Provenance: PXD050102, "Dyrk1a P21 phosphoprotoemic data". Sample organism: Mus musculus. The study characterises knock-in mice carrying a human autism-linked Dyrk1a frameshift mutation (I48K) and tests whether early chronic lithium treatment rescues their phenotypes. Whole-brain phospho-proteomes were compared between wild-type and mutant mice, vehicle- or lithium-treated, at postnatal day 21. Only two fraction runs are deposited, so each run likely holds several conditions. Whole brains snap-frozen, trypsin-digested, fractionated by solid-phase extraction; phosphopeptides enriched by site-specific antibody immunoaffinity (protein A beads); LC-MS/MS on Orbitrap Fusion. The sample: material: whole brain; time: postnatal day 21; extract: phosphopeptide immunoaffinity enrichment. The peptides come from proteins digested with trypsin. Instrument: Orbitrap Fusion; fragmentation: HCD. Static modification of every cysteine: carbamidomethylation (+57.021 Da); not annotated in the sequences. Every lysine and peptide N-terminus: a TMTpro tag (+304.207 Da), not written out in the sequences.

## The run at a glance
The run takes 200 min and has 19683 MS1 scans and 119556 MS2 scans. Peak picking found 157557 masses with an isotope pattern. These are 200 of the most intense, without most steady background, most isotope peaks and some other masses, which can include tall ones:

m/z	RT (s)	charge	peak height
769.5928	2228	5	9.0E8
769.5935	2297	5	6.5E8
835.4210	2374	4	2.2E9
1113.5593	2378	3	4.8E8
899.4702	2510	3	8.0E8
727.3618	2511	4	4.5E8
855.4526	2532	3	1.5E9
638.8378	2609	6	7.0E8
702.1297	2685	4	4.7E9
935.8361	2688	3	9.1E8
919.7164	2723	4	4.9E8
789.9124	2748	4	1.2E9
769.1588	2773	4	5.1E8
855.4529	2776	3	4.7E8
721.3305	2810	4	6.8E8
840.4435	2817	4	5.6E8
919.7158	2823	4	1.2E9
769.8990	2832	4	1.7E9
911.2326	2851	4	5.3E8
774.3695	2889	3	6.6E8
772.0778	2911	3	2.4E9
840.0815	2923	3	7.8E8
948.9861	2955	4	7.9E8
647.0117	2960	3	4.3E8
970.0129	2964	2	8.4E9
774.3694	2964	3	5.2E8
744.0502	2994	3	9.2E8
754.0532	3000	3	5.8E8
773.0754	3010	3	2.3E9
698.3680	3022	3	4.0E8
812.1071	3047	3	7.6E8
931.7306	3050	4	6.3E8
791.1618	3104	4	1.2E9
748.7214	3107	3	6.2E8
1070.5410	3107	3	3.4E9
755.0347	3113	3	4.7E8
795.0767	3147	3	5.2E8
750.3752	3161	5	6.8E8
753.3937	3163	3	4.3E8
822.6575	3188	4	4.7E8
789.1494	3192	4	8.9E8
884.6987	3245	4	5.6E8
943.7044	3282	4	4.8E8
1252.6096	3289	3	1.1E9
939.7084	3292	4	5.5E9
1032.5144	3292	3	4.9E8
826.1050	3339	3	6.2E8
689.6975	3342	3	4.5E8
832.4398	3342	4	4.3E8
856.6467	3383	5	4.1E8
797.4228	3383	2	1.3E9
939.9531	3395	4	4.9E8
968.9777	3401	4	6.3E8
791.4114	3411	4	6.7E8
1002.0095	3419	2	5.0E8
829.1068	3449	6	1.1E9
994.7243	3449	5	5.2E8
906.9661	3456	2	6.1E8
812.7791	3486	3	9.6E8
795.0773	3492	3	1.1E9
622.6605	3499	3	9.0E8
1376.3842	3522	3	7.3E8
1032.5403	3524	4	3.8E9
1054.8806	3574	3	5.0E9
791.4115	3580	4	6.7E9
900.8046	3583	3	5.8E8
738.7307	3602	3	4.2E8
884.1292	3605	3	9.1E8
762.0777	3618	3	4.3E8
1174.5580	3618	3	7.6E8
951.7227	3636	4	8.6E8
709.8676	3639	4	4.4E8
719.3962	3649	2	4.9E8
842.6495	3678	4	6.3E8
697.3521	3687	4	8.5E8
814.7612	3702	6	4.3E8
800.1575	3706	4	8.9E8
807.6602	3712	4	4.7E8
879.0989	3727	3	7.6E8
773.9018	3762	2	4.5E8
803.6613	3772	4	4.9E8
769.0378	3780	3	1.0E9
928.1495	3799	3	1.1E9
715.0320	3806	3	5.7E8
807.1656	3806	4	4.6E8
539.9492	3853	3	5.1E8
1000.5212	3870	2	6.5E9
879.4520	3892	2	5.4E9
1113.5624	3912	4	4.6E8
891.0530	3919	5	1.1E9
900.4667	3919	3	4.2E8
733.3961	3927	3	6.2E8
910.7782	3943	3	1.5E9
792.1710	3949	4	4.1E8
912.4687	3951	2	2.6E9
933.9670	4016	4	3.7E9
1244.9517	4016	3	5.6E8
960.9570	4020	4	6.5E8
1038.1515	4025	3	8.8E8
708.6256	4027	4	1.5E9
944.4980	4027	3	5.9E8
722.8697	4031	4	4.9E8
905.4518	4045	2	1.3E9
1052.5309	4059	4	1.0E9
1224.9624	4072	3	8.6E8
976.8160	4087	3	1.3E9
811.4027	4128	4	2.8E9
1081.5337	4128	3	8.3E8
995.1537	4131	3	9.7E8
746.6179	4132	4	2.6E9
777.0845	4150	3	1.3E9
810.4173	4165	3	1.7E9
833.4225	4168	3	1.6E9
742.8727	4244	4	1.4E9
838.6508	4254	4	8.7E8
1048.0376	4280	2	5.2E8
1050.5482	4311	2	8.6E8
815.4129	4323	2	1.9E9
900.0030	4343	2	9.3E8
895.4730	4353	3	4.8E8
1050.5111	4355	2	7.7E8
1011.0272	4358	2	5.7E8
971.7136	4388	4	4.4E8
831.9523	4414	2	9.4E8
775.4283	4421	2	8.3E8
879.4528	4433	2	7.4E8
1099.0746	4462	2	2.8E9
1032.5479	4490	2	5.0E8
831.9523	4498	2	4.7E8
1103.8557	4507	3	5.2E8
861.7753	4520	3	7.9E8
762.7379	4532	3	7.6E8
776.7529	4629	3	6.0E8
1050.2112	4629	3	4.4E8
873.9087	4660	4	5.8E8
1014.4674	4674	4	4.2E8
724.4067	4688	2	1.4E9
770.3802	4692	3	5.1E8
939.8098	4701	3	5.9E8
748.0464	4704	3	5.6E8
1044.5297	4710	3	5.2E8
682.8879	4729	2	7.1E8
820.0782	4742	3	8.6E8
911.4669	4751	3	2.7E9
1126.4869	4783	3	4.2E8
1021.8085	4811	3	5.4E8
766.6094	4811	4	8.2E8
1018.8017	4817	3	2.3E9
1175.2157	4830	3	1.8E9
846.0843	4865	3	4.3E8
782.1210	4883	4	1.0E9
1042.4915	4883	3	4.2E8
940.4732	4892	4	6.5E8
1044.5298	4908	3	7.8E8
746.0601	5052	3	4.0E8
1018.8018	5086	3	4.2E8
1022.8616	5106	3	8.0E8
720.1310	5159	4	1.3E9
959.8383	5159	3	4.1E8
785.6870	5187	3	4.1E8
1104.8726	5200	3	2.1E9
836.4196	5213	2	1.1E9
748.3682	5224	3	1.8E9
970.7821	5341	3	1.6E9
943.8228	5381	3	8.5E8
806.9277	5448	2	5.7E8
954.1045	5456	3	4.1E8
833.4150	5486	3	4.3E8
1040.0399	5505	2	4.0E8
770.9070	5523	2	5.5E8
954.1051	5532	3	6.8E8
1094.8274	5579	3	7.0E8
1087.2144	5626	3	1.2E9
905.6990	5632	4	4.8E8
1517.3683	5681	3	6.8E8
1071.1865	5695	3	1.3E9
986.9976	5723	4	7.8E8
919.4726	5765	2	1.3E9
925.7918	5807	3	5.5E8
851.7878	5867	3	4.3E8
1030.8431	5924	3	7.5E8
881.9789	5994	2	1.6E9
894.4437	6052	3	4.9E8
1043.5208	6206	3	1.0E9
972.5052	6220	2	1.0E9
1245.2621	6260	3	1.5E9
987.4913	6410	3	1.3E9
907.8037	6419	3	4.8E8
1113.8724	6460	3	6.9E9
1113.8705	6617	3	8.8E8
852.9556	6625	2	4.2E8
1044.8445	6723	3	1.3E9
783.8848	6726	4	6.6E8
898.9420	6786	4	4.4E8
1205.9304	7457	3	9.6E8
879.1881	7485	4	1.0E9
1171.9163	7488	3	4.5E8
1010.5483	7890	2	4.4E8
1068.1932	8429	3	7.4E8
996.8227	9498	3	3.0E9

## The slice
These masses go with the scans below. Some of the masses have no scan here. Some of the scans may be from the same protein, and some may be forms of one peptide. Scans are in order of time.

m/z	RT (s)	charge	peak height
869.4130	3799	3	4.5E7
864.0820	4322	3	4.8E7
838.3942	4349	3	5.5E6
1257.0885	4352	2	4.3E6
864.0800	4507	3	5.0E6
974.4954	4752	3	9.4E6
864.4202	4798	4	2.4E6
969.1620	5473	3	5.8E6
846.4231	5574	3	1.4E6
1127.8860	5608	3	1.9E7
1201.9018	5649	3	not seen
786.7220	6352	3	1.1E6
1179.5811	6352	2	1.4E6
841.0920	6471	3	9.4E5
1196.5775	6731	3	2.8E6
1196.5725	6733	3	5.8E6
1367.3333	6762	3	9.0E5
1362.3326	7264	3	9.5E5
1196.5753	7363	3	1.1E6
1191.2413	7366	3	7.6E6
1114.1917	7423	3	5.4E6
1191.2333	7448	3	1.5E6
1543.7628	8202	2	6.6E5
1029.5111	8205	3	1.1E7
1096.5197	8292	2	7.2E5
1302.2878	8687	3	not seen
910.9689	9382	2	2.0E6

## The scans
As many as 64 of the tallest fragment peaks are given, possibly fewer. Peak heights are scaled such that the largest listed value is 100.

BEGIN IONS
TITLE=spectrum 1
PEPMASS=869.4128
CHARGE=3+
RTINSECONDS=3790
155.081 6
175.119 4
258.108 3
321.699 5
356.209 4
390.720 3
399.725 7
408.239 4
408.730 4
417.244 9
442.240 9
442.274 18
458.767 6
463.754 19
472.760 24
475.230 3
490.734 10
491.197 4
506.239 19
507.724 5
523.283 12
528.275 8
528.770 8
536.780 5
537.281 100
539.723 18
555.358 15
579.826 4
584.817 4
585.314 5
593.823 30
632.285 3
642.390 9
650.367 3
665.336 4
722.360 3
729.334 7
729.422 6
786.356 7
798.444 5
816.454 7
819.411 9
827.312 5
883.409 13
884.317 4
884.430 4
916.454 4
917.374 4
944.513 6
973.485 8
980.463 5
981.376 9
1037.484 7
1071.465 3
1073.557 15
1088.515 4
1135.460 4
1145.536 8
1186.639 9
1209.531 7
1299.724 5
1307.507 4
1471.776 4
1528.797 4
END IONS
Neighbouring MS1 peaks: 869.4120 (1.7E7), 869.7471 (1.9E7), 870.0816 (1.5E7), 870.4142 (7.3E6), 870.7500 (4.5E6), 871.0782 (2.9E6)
Ions assigned: y1+ (175.12); y4+ (506.24); y7+ (827.31); y9++ (491.20); y10++ (539.72); y11+ (1135.46); y13+ (1307.51); b1+ (442.27); b2+ (555.36); b3+ (642.39); b3++ (321.70); b4+ (729.42); b5+ (816.45); b5++ (408.73); b6+ (944.51); b6++ (472.76); b7+ (1073.56); b7++ (537.28); b8+ (1186.64); b8++ (593.82); b9+ (1299.72); b9++ (650.37); b11+ (1471.78); b12+ (1528.80); y4-CH4SO+ (442.24); y6-H3PO4+ (632.29); y7-H3PO4+ (729.33); y8-H3PO4+ (786.36); y9-H3PO4+ (883.41); y10-H3PO4+ (980.46); y10-H3PO4++ (490.73); y10-CH4SO++ (507.72); y11-H3PO4+ (1037.48); y11-CH4SO+ (1071.47); y13-H3PO4+ (1209.53); b4-H2O++ (356.21); b5-H2O+ (798.44); b5-H2O++ (399.73); b6-H2O++ (463.75); b7-H2O++ (528.28); b7-NH3++ (528.77); b8-H2O++ (584.82); b8-NH3++ (585.31); int. GP (155.08); int. QE (258.11)
Putative peptide: HISSSQELLGDGPPGPGS(ph)PM(ox)SR (99%)

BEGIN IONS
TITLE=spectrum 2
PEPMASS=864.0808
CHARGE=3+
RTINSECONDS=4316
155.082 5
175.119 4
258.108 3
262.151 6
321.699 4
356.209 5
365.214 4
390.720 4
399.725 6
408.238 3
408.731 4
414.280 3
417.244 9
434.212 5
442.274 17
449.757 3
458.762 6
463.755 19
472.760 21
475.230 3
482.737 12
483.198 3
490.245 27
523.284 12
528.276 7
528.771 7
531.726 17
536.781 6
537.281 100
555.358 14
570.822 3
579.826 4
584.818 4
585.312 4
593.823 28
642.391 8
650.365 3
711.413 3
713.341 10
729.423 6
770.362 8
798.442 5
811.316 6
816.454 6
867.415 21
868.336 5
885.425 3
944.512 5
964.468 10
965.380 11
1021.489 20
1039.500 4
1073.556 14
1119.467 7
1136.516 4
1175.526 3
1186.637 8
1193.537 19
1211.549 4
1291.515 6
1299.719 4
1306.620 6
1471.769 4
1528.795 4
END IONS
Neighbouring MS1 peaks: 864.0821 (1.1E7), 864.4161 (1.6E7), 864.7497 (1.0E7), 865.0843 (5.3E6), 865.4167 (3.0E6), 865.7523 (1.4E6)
Compared with scan 1, this peptide measures about 16.00 Da lighter. Recurring here: scan 1's b7++, b8+, b8++, b9+, b9++, b11+, b12+ and y1+. Shifted by that mass, divided by the ion's charge: that scan's y4+ to 490.25, y7+ to 811.32, y9++ to 483.20, y10++ to 531.73, y11+ to 1119.47.
Ions assigned: y1+ (175.12); y2+ (262.15); y4+ (490.25); y7+ (811.32); y8+ (868.34); y9++ (483.20); y10++ (531.73); y11+ (1119.47); y13+ (1291.52); b1+ (442.27); b2+ (555.36); b3+ (642.39); b3++ (321.70); b4+ (729.42); b4++ (365.21); b5+ (816.45); b5++ (408.73); b6+ (944.51); b6++ (472.76); b7+ (1073.56); b7++ (537.28); b8+ (1186.64); b8++ (593.82); b9+ (1299.72); b9++ (650.37); b11+ (1471.77); b12+ (1528.80); y7-H3PO4+ (713.34); y8-H3PO4+ (770.36); y9-H3PO4+ (867.42); y9-H3PO4++ (434.21); y10-H3PO4+ (964.47); y10-H3PO4++ (482.74); y11-H3PO4+ (1021.49); y12-H3PO4+ (1136.52); y13-H3PO4+ (1193.54); y14-H3PO4+ (1306.62); b4-H2O+ (711.41); b4-H2O++ (356.21); b5-H2O+ (798.44); b5-H2O++ (399.73); b6-H2O++ (463.76); b7-H2O++ (528.28); b7-NH3++ (528.77); b8-H2O++ (584.82); b8-NH3++ (585.31); a1+ (414.28); int. GP (155.08); int. QE (258.11)
Putative peptide: HISSSQELLGDGPPGPGS(ph)PMSR (99%)

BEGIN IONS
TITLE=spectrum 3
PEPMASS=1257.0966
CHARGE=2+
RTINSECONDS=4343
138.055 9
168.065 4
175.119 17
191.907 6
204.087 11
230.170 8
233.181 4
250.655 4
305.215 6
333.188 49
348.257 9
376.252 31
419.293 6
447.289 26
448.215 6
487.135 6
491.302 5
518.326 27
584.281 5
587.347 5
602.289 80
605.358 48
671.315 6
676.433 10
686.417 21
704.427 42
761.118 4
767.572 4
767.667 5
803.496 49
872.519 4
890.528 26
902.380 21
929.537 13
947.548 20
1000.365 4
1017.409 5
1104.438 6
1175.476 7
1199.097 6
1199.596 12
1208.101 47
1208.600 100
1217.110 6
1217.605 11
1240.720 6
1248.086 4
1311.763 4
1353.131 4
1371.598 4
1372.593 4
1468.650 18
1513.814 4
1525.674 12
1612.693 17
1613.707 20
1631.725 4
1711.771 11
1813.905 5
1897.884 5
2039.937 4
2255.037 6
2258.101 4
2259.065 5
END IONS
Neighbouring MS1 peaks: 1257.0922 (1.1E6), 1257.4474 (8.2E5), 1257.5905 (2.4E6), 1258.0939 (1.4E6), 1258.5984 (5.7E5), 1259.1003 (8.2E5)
Ions assigned: y1+ (175.12); y3+ (333.19); y4+ (448.22); y6+ (602.29); y9+ (1000.37); b1+ (376.25); b2+ (447.29); b3+ (518.33); b4+ (605.36); b5+ (704.43); b6+ (803.50); b7+ (890.53); b8+ (947.55); b11+ (1240.72); b12+ (1311.76); b14+ (1513.81); y6-H2O+ (584.28); y7-H3PO4+ (671.32); y9-H3PO4+ (902.38); y10-H3PO4+ (1017.41); y11-H3PO4+ (1104.44); y12-H3PO4+ (1175.48); y14-H3PO4+ (1371.60); y15-H3PO4+ (1468.65); y16-H3PO4+ (1525.67); y17-H3PO4+ (1612.69); y18-H3PO4+ (1711.77); y20-H3PO4+ (1897.88); y22-H3PO4+ (2039.94); b4-H2O+ (587.35); b5-H2O+ (686.42); b7-H2O+ (872.52); b8-H2O+ (929.54); b17-H3PO4+ (1813.91); a1+ (348.26); a2+ (419.29); a5+ (676.43); precursor-H3PO4++ (1208.10); precursor-H2O++ (1248.09); tag ion (305.22); precursor-H3PO4++ 13C (1208.60); y14-H3PO4+ 13C (1372.59); y17-H3PO4+ 13C (1613.71)
Putative peptide: AAASVVSGPPVASDCAS(ph)PGDSAR (99%)

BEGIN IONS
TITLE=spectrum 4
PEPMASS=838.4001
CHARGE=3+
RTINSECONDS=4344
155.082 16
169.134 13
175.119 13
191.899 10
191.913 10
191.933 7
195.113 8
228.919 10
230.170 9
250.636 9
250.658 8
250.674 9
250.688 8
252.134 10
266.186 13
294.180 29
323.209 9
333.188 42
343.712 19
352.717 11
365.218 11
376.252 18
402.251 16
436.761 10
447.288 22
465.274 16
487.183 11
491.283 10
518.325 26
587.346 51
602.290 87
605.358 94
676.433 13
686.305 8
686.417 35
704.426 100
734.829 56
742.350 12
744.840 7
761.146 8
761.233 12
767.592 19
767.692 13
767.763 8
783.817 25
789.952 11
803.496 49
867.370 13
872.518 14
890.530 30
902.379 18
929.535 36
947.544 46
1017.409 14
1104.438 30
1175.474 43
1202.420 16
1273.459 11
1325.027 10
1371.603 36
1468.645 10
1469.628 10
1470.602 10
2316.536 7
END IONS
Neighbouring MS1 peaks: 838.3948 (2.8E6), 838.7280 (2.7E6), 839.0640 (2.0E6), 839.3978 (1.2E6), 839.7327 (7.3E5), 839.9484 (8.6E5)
The same neutral mass as scan 3, in a different charge state and at about the same time. Shared peaks include scan 3's b4+, b5+, b6+, b7+, b8+, y1+, y3+ and y6+.
Ions assigned: y1+ (175.12); y3+ (333.19); y6+ (602.29); y11+ (1202.42); y12+ (1273.46); y15++ (783.82); b1+ (376.25); b2+ (447.29); b3+ (518.33); b4+ (605.36); b5+ (704.43); b6+ (803.50); b7+ (890.53); b8+ (947.54); y8-H3PO4+ (742.35); y9-H3PO4+ (902.38); y10-H3PO4+ (1017.41); y11-H3PO4+ (1104.44); y12-H3PO4+ (1175.47); y14-H3PO4+ (1371.60); y14-H3PO4++ (686.31); y15-H3PO4+ (1468.65); y15-H3PO4++ (734.83); b4-H2O+ (587.35); b5-H2O+ (686.42); b7-H2O+ (872.52); b8-H2O+ (929.54); a5+ (676.43); int. GP (155.08); int. PP (195.11); int. GPP (252.13); int. PPV (294.18); int. PPVA (365.22)
Putative peptide: AAASVVSGPPVASDCAS(ph)PGDSAR (99%)

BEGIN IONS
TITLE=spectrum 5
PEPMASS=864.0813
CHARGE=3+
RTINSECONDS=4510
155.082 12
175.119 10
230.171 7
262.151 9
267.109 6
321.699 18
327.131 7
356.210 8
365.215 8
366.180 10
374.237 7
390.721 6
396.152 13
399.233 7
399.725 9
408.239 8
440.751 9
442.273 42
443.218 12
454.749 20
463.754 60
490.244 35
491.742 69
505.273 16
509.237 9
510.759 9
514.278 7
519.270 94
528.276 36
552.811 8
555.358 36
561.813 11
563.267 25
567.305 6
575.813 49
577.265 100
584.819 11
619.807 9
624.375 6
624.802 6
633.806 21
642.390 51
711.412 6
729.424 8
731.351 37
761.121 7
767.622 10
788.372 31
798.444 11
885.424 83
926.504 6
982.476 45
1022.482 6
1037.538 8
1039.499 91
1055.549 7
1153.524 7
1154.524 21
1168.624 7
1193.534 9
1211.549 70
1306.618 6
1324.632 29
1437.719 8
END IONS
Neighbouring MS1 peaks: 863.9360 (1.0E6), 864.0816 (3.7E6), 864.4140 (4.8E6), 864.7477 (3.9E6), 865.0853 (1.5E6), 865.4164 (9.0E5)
Same precursor as scan 2, but 3 min later. A modification may sit on another residue here, which would move the fragments between the two sites. Recurring here: that scan's b2+, b3+, b3++, b4+, b4++, y1+, y2+ and y4+.
Ions assigned: y1+ (175.12); y2+ (262.15); y4+ (490.24); y7+ (731.35); y7++ (366.18); y8+ (788.37); y9+ (885.42); y9++ (443.22); y10+ (982.48); y10++ (491.74); y11+ (1039.50); y12+ (1154.52); y13+ (1211.55); y14+ (1324.63); y15+ (1437.72); b1+ (442.27); b2+ (555.36); b3+ (642.39); b3++ (321.70); b4+ (729.42); b4++ (365.22); b7+ (1153.52); b8++ (633.81); y11-NH3+ (1022.48); y13-H2O+ (1193.53); y14-H2O+ (1306.62); b3-H2O+ (624.38); b4-H2O+ (711.41); b4-H2O++ (356.21); b5-H3PO4+ (798.44); b5-H3PO4++ (399.73); b6-H3PO4+ (926.50); b6-H3PO4++ (463.75); b7-H3PO4+ (1055.55); b7-H3PO4++ (528.28); b8-H3PO4+ (1168.62); b8-H3PO4++ (584.82); b8-H2O++ (624.80); int. GP (155.08); int. GDGP (327.13)
Putative peptide: HISSS(ph)QELLGDGPPGPGSPMSR (95%)

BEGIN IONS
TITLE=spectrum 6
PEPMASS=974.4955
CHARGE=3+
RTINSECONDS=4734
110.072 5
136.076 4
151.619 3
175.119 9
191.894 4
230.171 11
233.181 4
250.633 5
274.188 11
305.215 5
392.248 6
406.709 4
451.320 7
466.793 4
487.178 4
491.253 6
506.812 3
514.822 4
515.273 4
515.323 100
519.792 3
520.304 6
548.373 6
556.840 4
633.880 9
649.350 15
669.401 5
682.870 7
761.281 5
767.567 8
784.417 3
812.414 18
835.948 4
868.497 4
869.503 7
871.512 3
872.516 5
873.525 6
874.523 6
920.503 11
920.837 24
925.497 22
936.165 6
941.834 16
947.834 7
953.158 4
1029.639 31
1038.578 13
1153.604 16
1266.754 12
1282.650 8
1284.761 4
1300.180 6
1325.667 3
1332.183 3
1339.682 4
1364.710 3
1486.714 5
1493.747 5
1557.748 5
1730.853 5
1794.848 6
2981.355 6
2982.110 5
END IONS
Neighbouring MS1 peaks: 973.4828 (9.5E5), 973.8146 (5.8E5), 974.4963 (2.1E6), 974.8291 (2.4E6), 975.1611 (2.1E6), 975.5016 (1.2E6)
Ions assigned: y1+ (175.12); y2+ (274.19); y5++ (466.79); y6+ (1029.64); y6++ (515.32); y9+ (1364.71); y9++ (682.87); b1+ (392.25); b2+ (520.30); b3+ (649.35); b4+ (812.41); b5+ (925.50); b6+ (1038.58); b7+ (1153.60); b8+ (1282.65); b9+ (1339.68); b10+ (1486.71); b11+ (1557.75); y6-NH3++ (506.81); y7-H3PO4++ (556.84); y9-H3PO4+ (1266.75); y9-H3PO4++ (633.88); y10-H3PO4++ (669.40); y13-H3PO4++ (835.95); b11-CH4SO+ (1493.75); b14-H3PO4+ (1794.85); a4+ (784.42); precursor-H3PO4+++ (941.83); precursor-CH4SO+++ (953.16); imm Y (136.08); tag ion (305.22)
Putative peptide: SQEYLLDEGM(ox)APGT(ph)PPKEVR (99%)

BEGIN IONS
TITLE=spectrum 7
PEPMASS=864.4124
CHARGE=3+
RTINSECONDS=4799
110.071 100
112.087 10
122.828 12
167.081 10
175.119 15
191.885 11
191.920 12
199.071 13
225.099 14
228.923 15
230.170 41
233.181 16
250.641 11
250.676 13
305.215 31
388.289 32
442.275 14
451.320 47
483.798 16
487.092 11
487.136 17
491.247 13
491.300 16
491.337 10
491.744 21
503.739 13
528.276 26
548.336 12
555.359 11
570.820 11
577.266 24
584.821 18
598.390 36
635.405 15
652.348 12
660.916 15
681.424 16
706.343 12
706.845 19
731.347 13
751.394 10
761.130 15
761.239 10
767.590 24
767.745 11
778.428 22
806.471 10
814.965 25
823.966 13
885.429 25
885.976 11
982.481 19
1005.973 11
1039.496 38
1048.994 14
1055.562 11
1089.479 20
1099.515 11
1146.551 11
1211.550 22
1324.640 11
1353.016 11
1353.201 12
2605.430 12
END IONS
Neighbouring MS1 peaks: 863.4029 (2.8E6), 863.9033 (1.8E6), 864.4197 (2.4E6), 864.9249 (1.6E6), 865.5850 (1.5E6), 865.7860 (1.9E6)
Ions assigned: y1+ (175.12); y7+ (731.35); y9+ (885.43); y10+ (982.48); y10++ (491.74); y11+ (1039.50); y13+ (1211.55); y14+ (1324.64); b1+ (442.28); b2+ (555.36); b19++ (1099.52); b6-H2O++ (503.74); b7-H3PO4+ (1055.56); b7-H3PO4++ (528.28); b8-H3PO4++ (584.82); imm H (110.07); imm R-NH3 (112.09); tag ion (305.22)
Putative peptide: HIS(ph)SSQELLGDGPPGPGSPMSR picked at isotope +1 (40%); or HISS(ph)SQELLGDGPPGPGSPMSR picked at isotope +1 (35%); or HISSS(ph)QELLGDGPPGPGSPMSR picked at isotope +1 (20%)

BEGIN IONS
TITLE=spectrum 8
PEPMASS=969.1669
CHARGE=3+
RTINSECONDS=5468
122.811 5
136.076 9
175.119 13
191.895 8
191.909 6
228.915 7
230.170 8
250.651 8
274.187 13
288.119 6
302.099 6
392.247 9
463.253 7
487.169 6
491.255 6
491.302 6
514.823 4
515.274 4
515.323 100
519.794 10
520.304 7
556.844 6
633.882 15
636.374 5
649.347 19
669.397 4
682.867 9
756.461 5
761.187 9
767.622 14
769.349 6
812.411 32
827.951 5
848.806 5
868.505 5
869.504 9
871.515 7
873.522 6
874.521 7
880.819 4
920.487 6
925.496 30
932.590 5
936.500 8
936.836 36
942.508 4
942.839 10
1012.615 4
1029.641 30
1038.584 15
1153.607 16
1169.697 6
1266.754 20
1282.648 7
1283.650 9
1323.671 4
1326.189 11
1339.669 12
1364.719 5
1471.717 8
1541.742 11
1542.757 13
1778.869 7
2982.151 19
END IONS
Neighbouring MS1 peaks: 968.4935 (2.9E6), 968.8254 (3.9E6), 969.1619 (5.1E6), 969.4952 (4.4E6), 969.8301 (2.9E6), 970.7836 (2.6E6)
Compared with scan 6, this peptide measures about 15.99 Da lighter. Shared peaks include scan 6's b8+, b9+, y1+, y2+, y6+, y6++, y9+ and y9++. Moved by the same mass: scan 6's b11+ to 1541.74.
Ions assigned: y1+ (175.12); y2+ (274.19); y5+ (932.59); y6+ (1029.64); y6++ (515.32); y9+ (1364.72); y9++ (682.87); b1+ (392.25); b2+ (520.30); b3+ (649.35); b4+ (812.41); b5+ (925.50); b6+ (1038.58); b7+ (1153.61); b8+ (1282.65); b9+ (1339.67); b11+ (1541.74); y6-NH3+ (1012.62); y7-H3PO4++ (556.84); y8-H3PO4+ (1169.70); y9-H3PO4+ (1266.75); y9-H3PO4++ (633.88); y10-H3PO4++ (669.40); y13-H3PO4++ (827.95); b14-H3PO4+ (1778.87); precursor-H3PO4+++ (936.50); int. DEG (302.10); int. PPKE (756.46); imm Y (136.08); b8+ 13C (1283.65); b11+ 13C (1542.76)
Putative peptide: SQEYLLDEGMAPGT(ph)PPKEVR (99%)

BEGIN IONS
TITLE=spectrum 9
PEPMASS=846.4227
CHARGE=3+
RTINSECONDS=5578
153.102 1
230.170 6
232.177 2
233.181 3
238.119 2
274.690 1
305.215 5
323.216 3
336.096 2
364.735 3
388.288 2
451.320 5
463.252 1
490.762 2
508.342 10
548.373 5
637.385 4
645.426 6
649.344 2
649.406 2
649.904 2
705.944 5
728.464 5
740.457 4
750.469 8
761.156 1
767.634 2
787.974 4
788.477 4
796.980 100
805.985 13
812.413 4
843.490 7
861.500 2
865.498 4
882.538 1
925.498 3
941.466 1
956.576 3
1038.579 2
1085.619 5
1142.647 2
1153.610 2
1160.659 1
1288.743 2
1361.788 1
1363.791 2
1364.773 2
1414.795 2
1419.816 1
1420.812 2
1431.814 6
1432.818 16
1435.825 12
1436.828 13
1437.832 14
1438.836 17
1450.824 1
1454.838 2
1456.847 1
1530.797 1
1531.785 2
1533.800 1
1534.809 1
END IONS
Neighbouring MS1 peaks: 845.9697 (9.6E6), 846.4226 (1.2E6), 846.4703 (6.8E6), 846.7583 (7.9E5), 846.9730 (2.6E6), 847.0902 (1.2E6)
Against scan 6, the neutral mass is about 384.22 Da lighter. The peaks in common include scan 6's b3+, b4+, b5+, b6+ and b7+. Shifted by that mass, divided by the ion's charge: scan 6's y5++ to 274.69 (y2++ here), y6+ to 645.43 (y3+ here), y6++ to 323.22 (y3++ here), y9++ to 490.76 (y6++ here).
Ions assigned: y1+ (451.32); y2+ (548.37); y2++ (274.69); y3+ (645.43); y3++ (323.22); y6++ (490.76); b3+ (649.34); b4+ (812.41); b5+ (925.50); b6+ (1038.58); b7+ (1153.61); y4-H3PO4+ (728.46); y4-H3PO4++ (364.74); y6-H3PO4+ (882.54); tag ion (305.22)
Putative peptide: SQEYLLDEGM(ox)APGT(ph)PPK (90%)

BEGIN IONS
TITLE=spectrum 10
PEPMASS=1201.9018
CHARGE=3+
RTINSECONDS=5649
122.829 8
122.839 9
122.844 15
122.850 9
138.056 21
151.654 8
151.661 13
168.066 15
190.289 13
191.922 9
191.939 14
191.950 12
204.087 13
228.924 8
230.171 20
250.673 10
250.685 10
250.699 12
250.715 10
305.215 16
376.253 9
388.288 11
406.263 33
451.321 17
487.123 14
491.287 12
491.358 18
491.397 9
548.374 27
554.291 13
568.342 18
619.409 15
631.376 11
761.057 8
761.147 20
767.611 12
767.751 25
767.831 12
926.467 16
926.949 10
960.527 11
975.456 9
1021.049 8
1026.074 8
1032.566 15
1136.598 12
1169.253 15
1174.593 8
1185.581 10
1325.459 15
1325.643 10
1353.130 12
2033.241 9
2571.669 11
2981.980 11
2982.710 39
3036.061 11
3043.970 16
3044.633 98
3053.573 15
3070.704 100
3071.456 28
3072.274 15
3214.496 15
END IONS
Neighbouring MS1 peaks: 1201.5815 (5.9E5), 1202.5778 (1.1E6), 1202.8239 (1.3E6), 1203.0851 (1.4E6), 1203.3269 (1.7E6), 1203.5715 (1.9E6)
Ions assigned: y1+ (451.32); y2+ (548.37); y15++ (975.46); b1+ (406.26); b3+ (631.38); b6+ (960.53); b9+ (1325.64); y15-H3PO4++ (926.47); precursor-H3PO4+++ (1169.25); tag ion (305.22)
Putative peptide: TPQSLEM(ox)M(ox)AIESPPPSEPAAAECQS(ph)PK (85%)

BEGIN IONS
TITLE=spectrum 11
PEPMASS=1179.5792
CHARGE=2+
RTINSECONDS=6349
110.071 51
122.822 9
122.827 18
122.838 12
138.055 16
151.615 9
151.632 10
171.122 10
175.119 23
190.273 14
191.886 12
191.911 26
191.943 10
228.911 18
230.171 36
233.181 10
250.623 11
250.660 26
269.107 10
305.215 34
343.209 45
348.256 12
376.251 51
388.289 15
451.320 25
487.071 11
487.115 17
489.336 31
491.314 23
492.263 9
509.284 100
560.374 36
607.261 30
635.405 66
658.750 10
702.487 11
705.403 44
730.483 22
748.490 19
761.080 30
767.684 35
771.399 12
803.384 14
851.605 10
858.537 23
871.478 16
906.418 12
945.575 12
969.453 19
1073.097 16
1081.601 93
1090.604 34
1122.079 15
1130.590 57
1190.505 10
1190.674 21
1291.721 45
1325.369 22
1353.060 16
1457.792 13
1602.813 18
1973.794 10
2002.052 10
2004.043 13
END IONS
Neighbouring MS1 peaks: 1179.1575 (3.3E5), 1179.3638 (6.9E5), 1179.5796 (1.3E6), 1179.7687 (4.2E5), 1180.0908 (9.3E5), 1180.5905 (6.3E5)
Ions assigned: y1+ (175.12); y3+ (343.21); y5+ (607.26); y7+ (803.38); b1+ (376.25); b2+ (489.34); b3+ (560.37); b5+ (730.48); b6+ (858.54); b7+ (945.58); b10+ (1190.67); b11+ (1291.72); y5-H3PO4+ (509.28); y7-H3PO4+ (705.40); y9-H3PO4+ (969.45); b13-H3PO4+ (1457.79); a1+ (348.26); a5+ (702.49); precursor-H3PO4++ (1130.59); tag ion (305.22)
Putative peptide: ALAGLQSSSATPS(ph)PVPS(ph)PAR (99%)

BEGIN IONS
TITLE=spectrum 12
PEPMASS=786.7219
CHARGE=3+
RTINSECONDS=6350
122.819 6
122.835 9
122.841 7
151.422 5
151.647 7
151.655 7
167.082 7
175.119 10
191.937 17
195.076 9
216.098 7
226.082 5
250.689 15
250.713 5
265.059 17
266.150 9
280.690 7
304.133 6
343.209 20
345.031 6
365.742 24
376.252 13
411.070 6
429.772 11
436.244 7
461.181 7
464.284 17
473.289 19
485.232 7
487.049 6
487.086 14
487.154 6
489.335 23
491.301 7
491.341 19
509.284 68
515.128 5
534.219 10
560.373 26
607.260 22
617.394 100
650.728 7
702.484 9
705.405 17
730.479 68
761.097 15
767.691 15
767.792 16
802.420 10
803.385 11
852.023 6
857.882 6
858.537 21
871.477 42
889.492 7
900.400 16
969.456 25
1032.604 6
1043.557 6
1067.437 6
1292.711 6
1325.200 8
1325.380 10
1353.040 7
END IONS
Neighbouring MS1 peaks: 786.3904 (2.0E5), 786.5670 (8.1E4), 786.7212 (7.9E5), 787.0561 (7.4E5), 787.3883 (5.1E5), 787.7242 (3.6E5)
The same neutral mass as scan 11, in a different charge state and at about the same time. Shared peaks include scan 11's b2+, b3+, b5+, b6+, y1+, y3+, y5+ and y7+.
Ions assigned: y1+ (175.12); y3+ (343.21); y5+ (607.26); y5++ (304.13); y7+ (803.39); y9+ (1067.44); y9++ (534.22); b1+ (376.25); b2+ (489.34); b3+ (560.37); b4+ (617.39); b5+ (730.48); b6+ (858.54); b8+ (1032.60); y5-H3PO4+ (509.28); y7-H3PO4+ (705.41); y9-H3PO4+ (969.46); y9-H3PO4++ (485.23); a5+ (702.48); int. QS (216.10); int. PS(ph) (265.06); int. PS(ph)PV (461.18)
Putative peptide: ALAGLQSSSATPS(ph)PVPS(ph)PAR (98%)

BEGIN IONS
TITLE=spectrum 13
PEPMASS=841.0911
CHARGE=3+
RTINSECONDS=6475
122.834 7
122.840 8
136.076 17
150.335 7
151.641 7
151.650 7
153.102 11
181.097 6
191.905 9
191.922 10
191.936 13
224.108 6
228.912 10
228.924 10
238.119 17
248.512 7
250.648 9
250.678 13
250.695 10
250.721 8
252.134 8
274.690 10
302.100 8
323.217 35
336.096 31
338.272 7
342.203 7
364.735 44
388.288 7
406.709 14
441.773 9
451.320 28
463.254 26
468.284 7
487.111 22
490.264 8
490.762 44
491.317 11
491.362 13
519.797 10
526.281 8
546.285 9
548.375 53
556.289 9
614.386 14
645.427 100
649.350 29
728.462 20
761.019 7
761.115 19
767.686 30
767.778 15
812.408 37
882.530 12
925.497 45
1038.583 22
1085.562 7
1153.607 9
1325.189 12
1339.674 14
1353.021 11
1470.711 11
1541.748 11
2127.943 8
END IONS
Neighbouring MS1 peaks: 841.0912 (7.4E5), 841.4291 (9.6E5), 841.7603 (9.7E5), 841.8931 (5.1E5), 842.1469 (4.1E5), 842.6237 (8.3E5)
Compared with scan 9, this peptide measures about 15.99 Da lighter. Shared peaks include scan 9's b6+, b7+, y1+, y2+, y2++, y3+, y3++ and y6++.
Ions assigned: y1+ (451.32); y2+ (548.38); y2++ (274.69); y3+ (645.43); y3++ (323.22); y6++ (490.76); y7++ (526.28); b3+ (649.35); b4+ (812.41); b5+ (925.50); b6+ (1038.58); b7+ (1153.61); b9+ (1339.67); b10+ (1470.71); b11+ (1541.75); y4-H3PO4+ (728.46); y4-H3PO4++ (364.74); y6-H3PO4+ (882.53); y6-H3PO4++ (441.77); int. DEG (302.10); int. PGT(ph) (336.10); int. LLD (342.20); imm Y (136.08)
Putative peptide: SQEYLLDEGMAPGT(ph)PPK (99%)

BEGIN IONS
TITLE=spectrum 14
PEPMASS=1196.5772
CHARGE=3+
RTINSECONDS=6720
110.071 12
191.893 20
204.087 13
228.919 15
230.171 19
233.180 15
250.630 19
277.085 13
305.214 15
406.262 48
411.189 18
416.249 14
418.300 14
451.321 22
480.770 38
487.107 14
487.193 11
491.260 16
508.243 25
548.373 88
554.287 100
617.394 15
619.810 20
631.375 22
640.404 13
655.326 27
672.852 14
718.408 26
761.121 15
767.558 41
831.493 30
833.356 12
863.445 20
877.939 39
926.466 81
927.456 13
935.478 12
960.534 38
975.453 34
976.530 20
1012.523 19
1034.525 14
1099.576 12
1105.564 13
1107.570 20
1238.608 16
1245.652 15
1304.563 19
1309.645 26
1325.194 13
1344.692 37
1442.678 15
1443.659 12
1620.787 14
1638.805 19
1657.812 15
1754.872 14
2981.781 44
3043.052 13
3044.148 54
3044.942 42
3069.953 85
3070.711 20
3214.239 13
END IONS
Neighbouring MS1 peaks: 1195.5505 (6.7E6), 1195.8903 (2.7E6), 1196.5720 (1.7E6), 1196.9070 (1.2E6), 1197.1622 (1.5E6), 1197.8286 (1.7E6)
Against scan 10, the neutral mass is about 15.97 Da lighter. The peaks in common include that scan's b1+, b3+, b6+, y1+, y2+ and y15++. Moved by the same mass: that scan's b9+ to 1309.65.
Ions assigned: y1+ (451.32); y2+ (548.37); y10+ (1442.68); y15++ (975.45); b1+ (406.26); b3+ (631.38); b4+ (718.41); b5+ (831.49); b6+ (960.53); b7+ (1107.57); b8+ (1238.61); b9+ (1309.65); b12+ (1638.81); y3-H3PO4+ (617.39); y6-H3PO4+ (1034.53); y7-H3PO4+ (1105.56); y10-H3PO4+ (1344.69); y10-H3PO4++ (672.85); y13-H3PO4+ (1657.81); y14-H3PO4+ (1754.87); y14-H3PO4++ (877.94); y15-H3PO4++ (926.47); b9-CH4SO+ (1245.65); b12-H2O+ (1620.79); int. EM(ox) (277.09); int. ESPP (411.19); int. PPPSE (508.24); tag ion (305.21)
Putative peptide: TPQSLEM(ox)MAIESPPPSEPAAAECQS(ph)PK (99%)

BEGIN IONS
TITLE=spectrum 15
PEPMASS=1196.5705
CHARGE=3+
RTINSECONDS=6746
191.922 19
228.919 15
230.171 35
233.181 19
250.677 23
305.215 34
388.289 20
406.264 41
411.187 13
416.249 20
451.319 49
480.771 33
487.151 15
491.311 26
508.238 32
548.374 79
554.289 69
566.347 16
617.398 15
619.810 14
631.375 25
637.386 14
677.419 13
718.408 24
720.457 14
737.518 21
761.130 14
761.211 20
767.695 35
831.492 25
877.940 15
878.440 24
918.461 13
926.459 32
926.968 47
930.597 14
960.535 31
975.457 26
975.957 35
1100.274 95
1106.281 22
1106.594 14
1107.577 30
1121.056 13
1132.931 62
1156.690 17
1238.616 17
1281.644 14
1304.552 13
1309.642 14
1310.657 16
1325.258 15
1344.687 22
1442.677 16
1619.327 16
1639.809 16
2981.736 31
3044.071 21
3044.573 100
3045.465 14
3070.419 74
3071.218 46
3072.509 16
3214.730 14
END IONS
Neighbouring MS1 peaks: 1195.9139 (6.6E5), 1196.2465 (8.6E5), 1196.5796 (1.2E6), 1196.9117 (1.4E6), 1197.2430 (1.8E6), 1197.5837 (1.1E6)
Same precursor as scan 14 and at about the same time. Recurring here: scan 14's b6+, b7+, b8+, b9+, y1+, y2+, y10+ and y15++.
Ions assigned: y1+ (451.32); y2+ (548.37); y10+ (1442.68); y15++ (975.46); b1+ (406.26); b3+ (631.38); b4+ (718.41); b5+ (831.49); b6+ (960.54); b7+ (1107.58); b8+ (1238.62); b9+ (1309.64); y3-H3PO4+ (617.40); y10-H3PO4+ (1344.69); y14-H3PO4++ (877.94); int. ESPP (411.19); int. PPPSE (508.24); tag ion (305.22); y14-H3PO4++ 13C (878.44); y15++ 13C (975.96)
Putative peptide: TPQSLEM(ox)MAIESPPPSEPAAAECQS(ph)PK (99%)

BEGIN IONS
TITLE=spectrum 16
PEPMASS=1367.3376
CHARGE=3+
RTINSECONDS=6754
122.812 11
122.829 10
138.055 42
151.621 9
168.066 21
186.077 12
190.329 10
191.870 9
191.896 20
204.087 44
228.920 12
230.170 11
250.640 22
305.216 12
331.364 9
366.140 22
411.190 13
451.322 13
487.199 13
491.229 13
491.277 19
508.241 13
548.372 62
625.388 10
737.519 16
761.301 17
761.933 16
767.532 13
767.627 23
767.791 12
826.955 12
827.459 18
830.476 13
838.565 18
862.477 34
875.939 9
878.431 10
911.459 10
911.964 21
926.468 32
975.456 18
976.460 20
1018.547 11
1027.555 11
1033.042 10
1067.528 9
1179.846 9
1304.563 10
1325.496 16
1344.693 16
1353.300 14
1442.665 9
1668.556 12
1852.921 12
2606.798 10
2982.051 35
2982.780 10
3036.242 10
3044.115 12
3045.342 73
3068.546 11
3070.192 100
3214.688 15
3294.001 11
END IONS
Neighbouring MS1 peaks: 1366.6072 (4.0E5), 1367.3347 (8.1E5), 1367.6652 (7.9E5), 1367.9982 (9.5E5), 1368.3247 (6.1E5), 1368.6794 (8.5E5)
Ions assigned: y1+ (451.32); y2+ (548.37); y10+ (1442.67); y15++ (975.46); b1+ (737.52); b2+ (838.57); b9++ (875.94); b10++ (911.46); y10-H3PO4+ (1344.69); y15-H3PO4++ (926.47); b9-H3PO4++ (826.96); b10-H3PO4++ (862.48); b13-NH3++ (1067.53); int. ESPP (411.19); int. PPPSE (508.24); tag ion (305.22); b9-H3PO4++ 13C (827.46); b10++ 13C (911.96)
Putative peptide: KTPQS(ph)LEM(ox)MAIESPPPSEPAAAECQS(ph)PK (45%); or KTPQS(ph)LEMM(ox)AIESPPPSEPAAAECQS(ph)PK (40%)

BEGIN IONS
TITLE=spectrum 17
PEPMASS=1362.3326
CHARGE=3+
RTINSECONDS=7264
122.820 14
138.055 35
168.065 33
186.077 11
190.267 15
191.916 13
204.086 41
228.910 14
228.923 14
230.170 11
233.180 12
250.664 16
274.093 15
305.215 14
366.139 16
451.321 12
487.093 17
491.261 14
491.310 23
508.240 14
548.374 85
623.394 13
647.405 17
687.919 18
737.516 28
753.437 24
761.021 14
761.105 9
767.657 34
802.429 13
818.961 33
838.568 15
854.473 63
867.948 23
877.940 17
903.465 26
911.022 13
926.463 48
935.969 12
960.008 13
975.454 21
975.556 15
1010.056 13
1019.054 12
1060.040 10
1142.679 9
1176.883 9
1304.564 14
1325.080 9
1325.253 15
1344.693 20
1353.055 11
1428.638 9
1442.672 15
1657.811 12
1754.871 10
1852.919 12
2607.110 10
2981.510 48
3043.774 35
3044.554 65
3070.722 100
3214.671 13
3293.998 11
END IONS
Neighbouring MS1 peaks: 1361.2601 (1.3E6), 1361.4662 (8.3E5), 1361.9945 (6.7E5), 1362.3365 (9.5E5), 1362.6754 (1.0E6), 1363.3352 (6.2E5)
Ions assigned: y1+ (451.32); y2+ (548.37); y10+ (1442.67); y15++ (975.45); b1+ (737.52); b2+ (838.57); b8++ (802.43); b9++ (867.95); b10++ (903.47); b11++ (960.01); y10-H3PO4+ (1344.69); y13-H3PO4+ (1657.81); y14-H3PO4+ (1754.87); y14-H3PO4++ (877.94); y15-H3PO4++ (926.46); b6-H3PO4++ (623.39); b7-H3PO4++ (687.92); b8-H3PO4++ (753.44); b9-H3PO4++ (818.96); b10-H3PO4++ (854.47); b11-H3PO4++ (911.02); b13-H3PO4++ (1019.05); int. PPPSE (508.24); tag ion (305.22)
Putative peptide: KTPQS(ph)LEMMAIESPPPSEPAAAECQS(ph)PK picked at isotope +1 (95%)

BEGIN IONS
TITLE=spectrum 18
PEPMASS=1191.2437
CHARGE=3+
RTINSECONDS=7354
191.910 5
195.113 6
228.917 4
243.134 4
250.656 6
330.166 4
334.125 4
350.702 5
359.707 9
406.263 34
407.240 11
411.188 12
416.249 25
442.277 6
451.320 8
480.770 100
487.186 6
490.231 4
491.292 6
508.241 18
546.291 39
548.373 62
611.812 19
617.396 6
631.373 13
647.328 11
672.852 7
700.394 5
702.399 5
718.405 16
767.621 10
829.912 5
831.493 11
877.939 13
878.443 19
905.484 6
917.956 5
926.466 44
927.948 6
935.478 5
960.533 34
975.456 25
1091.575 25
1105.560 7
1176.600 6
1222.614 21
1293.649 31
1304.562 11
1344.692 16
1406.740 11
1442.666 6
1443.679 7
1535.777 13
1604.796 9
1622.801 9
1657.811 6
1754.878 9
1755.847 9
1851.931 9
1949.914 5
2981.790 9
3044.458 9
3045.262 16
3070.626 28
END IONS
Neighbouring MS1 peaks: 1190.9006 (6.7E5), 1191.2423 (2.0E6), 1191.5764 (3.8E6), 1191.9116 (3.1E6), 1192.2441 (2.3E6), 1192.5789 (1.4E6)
Compared with scan 15, the neutral mass is about 15.98 Da lighter. Shared peaks include scan 15's b3+, b4+, b5+, b6+, y1+, y2+, y10+ and y15++. Moved by the same mass: scan 15's b7+ to 1091.58, b8+ to 1222.61, b9+ to 1293.65.
Ions assigned: y1+ (451.32); y2+ (548.37); y10+ (1442.67); y15+ (1949.91); y15++ (975.46); b1+ (406.26); b3+ (631.37); b4+ (718.41); b5+ (831.49); b6+ (960.53); b7+ (1091.58); b8+ (1222.61); b9+ (1293.65); b10+ (1406.74); b11+ (1535.78); b12+ (1622.80); y3-H3PO4+ (617.40); y5-H3PO4+ (905.48); y7-H3PO4+ (1105.56); y8-H3PO4+ (1176.60); y10-H3PO4+ (1344.69); y10-H3PO4++ (672.85); y13-H3PO4+ (1657.81); y14-H3PO4+ (1754.88); y14-H3PO4++ (877.94); y15-H3PO4+ (1851.93); y15-H3PO4++ (926.47); b4-H2O+ (700.39); b12-H2O+ (1604.80); int. PP (195.11); int. LE (243.13); int. SLE (330.17); int. MMA (334.13); int. ESPP (411.19); int. PPPSE (508.24); y14-H3PO4++ 13C (878.44); y10+ 13C (1443.68)
Putative peptide: TPQSLEMMAIESPPPSEPAAAECQS(ph)PK (99%)

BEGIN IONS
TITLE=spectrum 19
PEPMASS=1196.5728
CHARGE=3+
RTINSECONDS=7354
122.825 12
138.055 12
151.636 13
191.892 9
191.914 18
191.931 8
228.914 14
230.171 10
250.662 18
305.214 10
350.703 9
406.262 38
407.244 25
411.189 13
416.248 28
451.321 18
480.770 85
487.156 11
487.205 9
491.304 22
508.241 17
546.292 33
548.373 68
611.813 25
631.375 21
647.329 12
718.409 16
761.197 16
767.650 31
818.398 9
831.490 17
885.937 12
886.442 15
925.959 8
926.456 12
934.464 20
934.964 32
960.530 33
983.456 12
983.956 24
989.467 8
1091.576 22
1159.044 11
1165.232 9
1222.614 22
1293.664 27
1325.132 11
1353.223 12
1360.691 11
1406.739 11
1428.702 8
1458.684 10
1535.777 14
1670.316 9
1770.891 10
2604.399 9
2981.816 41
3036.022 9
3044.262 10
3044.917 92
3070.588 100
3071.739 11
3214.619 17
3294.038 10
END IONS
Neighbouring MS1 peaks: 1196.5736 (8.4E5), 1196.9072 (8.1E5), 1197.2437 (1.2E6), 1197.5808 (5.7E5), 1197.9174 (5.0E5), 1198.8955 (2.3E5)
Same precursor as scan 15, but 10 min later. A modification may sit on another residue here, which would move the fragments between the two sites. Recurring here: scan 15's b1+, b3+, b4+, b5+, b6+, y1+ and y2+.
Ions assigned: y1+ (451.32); y2+ (548.37); b1+ (406.26); b3+ (631.38); b4+ (718.41); b5+ (831.49); b6+ (960.53); b7+ (1091.58); b8+ (1222.61); b9+ (1293.66); b10+ (1406.74); b11+ (1535.78); y10-H2O+ (1360.69); y14-H2O++ (885.94); y15-H2O++ (934.46); y15-NH3++ (934.96); int. PPSE (411.19); int. PPPSE (508.24); tag ion (305.21); y14-H2O++ 13C (886.44)
Putative peptide: TPQSLEMMAIES(ph)PPPSEP(ox)AAAECQSPK (60%); or TPQSLEMMAIES(ph)PP(ox)PSEPAAAECQSPK (10%); or TPQSLEMMAIES(ph)PPP(ox)SEPAAAECQSPK (10%); or TPQSLEMMAIES(ph)P(ox)PPSEPAAAECQSPK (10%)

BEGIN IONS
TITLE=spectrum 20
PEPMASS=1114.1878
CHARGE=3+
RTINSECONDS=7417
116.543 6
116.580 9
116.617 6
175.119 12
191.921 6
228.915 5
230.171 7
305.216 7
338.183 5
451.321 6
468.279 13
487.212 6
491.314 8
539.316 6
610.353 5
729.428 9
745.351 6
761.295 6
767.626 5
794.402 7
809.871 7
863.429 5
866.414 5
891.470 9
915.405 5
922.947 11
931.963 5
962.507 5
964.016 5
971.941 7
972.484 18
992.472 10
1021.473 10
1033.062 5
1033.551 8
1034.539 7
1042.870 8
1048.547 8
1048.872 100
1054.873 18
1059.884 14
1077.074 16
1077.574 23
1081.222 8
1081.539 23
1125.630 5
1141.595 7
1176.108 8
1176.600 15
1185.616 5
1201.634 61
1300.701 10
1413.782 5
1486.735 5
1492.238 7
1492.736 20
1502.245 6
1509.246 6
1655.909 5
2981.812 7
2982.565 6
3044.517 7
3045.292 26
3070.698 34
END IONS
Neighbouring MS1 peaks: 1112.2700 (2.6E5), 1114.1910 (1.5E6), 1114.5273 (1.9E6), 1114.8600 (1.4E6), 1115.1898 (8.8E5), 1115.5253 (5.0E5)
Ions assigned: y1+ (175.12); y8+ (891.47); y9+ (962.51); y10+ (1033.55); y12+ (1201.63); y13+ (1300.70); y14+ (1413.78); y16+ (1655.91); y18++ (964.02); y20++ (1077.07); y21++ (1141.60); b1+ (468.28); b2+ (539.32); b3+ (610.35); y22-H3PO4++ (1176.11); b5-H3PO4+ (794.40); b13-H3PO4++ (915.41); b14-H3PO4++ (971.94); b15-H3PO4++ (1021.47); precursor-H3PO4+++ (1081.54); tag ion (305.22); y20++ 13C (1077.57); y22-H3PO4++ 13C (1176.60)
Putative peptide: YAAS(ph)DS(ph)EPERDELLVPAAAGPYATVQR (99%)

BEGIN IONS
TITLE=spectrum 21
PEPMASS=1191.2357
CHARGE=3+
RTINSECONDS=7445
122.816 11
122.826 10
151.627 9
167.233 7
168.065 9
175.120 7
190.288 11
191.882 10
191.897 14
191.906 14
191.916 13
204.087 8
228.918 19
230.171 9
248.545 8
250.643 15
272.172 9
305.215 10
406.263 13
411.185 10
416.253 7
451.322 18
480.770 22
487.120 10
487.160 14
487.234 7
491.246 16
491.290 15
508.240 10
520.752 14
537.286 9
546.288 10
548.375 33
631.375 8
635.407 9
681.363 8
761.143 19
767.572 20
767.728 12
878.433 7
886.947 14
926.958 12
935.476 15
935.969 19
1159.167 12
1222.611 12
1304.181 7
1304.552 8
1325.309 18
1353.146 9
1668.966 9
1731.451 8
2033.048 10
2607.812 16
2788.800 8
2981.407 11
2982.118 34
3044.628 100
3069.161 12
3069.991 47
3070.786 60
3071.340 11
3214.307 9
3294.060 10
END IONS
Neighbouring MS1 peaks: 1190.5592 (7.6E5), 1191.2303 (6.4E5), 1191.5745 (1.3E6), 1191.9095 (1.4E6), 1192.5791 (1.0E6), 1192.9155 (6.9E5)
The same precursor as scan 18, but 2 min later. A modification may sit on another residue here, which would move the fragments between the two sites. Recurring here: that scan's b1+, b3+, b8+, y1+ and y2+.
Ions assigned: y1+ (451.32); y2+ (548.38); y3+ (635.41); y14++ (886.95); y15++ (935.48); b1+ (406.26); b3+ (631.38); b8+ (1222.61); y14-NH3++ (878.43); y15-NH3++ (926.96); tag ion (305.22)
Putative peptide: TPQSLEMMAIES(ph)PPPSEPAAAECQSPK (90%)

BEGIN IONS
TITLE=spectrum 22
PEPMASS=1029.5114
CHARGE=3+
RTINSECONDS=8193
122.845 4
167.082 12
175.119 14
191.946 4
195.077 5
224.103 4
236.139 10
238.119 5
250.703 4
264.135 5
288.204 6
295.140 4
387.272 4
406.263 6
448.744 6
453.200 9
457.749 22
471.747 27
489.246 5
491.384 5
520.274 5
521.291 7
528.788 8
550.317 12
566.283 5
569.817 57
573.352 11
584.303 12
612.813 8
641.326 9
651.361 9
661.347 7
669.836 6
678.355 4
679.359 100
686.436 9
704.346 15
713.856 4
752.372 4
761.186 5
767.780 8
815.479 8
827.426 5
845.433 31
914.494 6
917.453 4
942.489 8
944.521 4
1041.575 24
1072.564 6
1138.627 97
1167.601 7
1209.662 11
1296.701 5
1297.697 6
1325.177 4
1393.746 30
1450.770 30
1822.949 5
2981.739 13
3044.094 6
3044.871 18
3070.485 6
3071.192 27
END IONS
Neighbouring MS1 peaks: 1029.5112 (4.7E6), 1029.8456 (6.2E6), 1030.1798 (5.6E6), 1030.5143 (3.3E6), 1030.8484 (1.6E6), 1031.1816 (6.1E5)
Ions assigned: y1+ (175.12); y2+ (288.20); y3+ (387.27); y4+ (573.35); y5+ (686.44); y6+ (815.48); y7+ (944.52); y8+ (1041.58); y8++ (521.29); y9+ (1138.63); y9++ (569.82); y10+ (1209.66); y11+ (1296.70); y12+ (1393.75); y13+ (1450.77); y21++ (1072.56); b1+ (406.26); b3+ (550.32); b4+ (679.36); b4-H2O+ (661.35); b6-H3PO4+ (845.43); b7-H3PO4+ (942.49); b9-H3PO4+ (1167.60); a4+ (651.36); int. PPEE (453.20); int. PPEEI (566.28); y11+ 13C (1297.70)
Putative peptide: TGSEPS(ph)PPQGGGSLGPSAPPEEIWVLR (99%)

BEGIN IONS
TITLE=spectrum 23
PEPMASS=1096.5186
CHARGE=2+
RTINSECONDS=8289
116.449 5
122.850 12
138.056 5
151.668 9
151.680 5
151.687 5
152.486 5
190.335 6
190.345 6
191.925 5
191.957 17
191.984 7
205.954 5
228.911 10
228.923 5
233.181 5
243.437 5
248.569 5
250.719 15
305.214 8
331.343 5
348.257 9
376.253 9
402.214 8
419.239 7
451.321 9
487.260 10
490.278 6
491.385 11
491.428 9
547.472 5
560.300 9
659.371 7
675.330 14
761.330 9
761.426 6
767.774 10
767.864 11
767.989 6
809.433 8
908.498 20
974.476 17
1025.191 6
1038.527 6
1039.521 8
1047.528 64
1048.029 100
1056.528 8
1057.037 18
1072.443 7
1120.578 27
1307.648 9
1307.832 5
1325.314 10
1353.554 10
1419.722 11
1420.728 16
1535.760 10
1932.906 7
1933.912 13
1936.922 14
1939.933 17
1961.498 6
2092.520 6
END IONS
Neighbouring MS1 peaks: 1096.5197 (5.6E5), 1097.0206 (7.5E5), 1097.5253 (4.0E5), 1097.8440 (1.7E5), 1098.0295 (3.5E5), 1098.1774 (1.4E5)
Ions assigned: y3+ (419.24); y4+ (490.28); y7+ (809.43); y8+ (908.50); y10+ (1120.58); y13+ (1419.72); b1+ (376.25); b7+ (1072.44); y3-NH3+ (402.21); b3-H3PO4+ (560.30); b4-H3PO4+ (675.33); b7-H3PO4+ (974.48); a1+ (348.26); precursor-H3PO4++ (1047.53); tag ion (305.21); precursor-H3PO4++ 13C (1048.03); y13+ 13C (1420.73)
Putative peptide: AS(ph)DDLGEPDVFATAPFR (99%)

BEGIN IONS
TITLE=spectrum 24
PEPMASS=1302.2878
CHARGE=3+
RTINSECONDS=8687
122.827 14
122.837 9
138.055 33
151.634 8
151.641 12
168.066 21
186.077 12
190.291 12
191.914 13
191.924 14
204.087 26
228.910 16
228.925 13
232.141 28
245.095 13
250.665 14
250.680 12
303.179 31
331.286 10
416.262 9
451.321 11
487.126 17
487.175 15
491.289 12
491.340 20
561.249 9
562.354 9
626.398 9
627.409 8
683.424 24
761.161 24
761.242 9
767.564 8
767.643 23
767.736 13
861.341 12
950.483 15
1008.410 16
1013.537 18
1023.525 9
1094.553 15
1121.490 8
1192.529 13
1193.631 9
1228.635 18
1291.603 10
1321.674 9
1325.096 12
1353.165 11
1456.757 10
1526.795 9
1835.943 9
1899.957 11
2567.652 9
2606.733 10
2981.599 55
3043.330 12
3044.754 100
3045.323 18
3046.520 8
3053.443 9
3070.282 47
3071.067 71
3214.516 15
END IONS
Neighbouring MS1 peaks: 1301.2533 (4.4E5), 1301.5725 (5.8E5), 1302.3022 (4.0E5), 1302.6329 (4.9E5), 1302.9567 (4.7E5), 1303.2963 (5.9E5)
Ions assigned: y2+ (232.14); y3+ (303.18); y4+ (416.26); y6+ (626.40); y7+ (683.42); y10+ (1013.54); y12+ (1228.64); y15+ (1526.80); b4+ (861.34); b5+ (1008.41); b6+ (1121.49); b7+ (1192.53); b8+ (1291.60); b6-H3PO4+ (1023.53); b7-H3PO4+ (1094.55); b8-H3PO4+ (1193.63); b9-H3PO4+ (1321.67)
Putative peptide: S(ph)MEEFLAVQGSSQDLPM(ox)QANLSQSNEGPLLAGR (90%)

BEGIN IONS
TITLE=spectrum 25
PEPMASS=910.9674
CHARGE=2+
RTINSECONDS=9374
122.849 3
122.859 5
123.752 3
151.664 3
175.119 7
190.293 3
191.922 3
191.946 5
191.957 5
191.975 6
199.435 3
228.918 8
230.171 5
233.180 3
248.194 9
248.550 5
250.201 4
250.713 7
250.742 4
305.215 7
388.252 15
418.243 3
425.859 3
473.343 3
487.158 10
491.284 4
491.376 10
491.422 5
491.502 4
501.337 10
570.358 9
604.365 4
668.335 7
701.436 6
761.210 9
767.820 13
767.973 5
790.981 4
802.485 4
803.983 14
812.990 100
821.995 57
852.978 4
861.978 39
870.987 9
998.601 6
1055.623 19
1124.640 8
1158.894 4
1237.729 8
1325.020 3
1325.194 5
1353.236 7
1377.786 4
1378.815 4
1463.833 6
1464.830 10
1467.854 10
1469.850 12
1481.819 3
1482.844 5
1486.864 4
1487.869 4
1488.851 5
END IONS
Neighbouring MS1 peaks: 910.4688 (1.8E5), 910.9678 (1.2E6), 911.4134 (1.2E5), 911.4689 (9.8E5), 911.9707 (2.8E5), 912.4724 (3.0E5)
Ions assigned: y1+ (175.12); y4+ (418.24); y7+ (701.44); y8+ (802.49); y10+ (998.60); y11+ (1055.62); y10-NH3++ (491.28); y12-H3PO4+ (1124.64); y13-H3PO4+ (1237.73); b2-H3PO4+ (501.34); b3-H3PO4+ (668.34); precursor-H3PO4++ (861.98); tag ion (305.22)
Putative peptide: T(ph)LS(ph)GPVTGLLATAR (99%)

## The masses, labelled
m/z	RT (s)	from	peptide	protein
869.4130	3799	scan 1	HISSSQELLGDGPPGPGS(ph)PM(ox)SR	Caskin1
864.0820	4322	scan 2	HISSSQELLGDGPPGPGS(ph)PMSR	Caskin1
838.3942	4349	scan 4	AAASVVSGPPVASDCAS(ph)PGDSAR	Caskin1
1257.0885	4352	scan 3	AAASVVSGPPVASDCAS(ph)PGDSAR	Caskin1
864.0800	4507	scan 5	HISSS(ph)QELLGDGPPGPGSPMSR	Caskin1
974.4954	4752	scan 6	SQEYLLDEGM(ox)APGT(ph)PPKEVR	Caskin1
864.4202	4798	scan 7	HIS(ph)SSQELLGDGPPGPGSPMSR picked at isotope +1 (site uncertain)	Caskin1
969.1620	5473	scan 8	SQEYLLDEGMAPGT(ph)PPKEVR	Caskin1
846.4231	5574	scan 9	SQEYLLDEGM(ox)APGT(ph)PPK	Caskin1
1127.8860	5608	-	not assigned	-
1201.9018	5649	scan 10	TPQSLEM(ox)M(ox)AIESPPPSEPAAAECQS(ph)PK	Caskin1
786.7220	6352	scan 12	ALAGLQSSSATPS(ph)PVPS(ph)PAR	Caskin1
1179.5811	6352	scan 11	ALAGLQSSSATPS(ph)PVPS(ph)PAR	Caskin1
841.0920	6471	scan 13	SQEYLLDEGMAPGT(ph)PPK	Caskin1
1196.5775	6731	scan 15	TPQSLEM(ox)MAIESPPPSEPAAAECQS(ph)PK	Caskin1
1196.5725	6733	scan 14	TPQSLEM(ox)MAIESPPPSEPAAAECQS(ph)PK	Caskin1
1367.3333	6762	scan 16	KTPQS(ph)LEM(ox)MAIESPPPSEPAAAECQS(ph)PK (site uncertain)	Caskin1
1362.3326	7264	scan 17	KTPQS(ph)LEMMAIESPPPSEPAAAECQS(ph)PK picked at isotope +1	Caskin1
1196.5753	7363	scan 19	TPQSLEMMAIES(ph)PPPSEP(ox)AAAECQSPK (site uncertain)	Caskin1
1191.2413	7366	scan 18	TPQSLEMMAIESPPPSEPAAAECQS(ph)PK	Caskin1
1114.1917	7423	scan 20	YAAS(ph)DS(ph)EPERDELLVPAAAGPYATVQR	Caskin1
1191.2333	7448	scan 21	TPQSLEMMAIES(ph)PPPSEPAAAECQSPK	Caskin1
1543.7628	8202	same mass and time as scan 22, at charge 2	TGSEPS(ph)PPQGGGSLGPSAPPEEIWVLR	Caskin1
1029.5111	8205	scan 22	TGSEPS(ph)PPQGGGSLGPSAPPEEIWVLR	Caskin1
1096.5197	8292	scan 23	AS(ph)DDLGEPDVFATAPFR	Aak1
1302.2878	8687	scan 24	S(ph)MEEFLAVQGSSQDLPM(ox)QANLSQSNEGPLLAGR	Aak1
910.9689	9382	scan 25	T(ph)LS(ph)GPVTGLLATAR	Caskin1

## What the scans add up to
- Scans 1, 2, 3, 4, 5, 6, 7, 8, 9, 10, 11, 12, 13, 14, 15, 16, 17, 18, 19, 20, 21, 22 and 25: 10 peptides of Caskin-1 (Caskin1, Q6P9K8). These scans cover residues 353-379, 625-652, 706-747, 888-914, 1067-1080, 1288-1307 and 1347-1369 of its 1431 residues.
- Scans 23 and 24: 2 peptides of AP2 associated kinase 1 (Aak1, A0A571BEI2). These scans cover residues 270-286 and 330-362 of its 510 residues.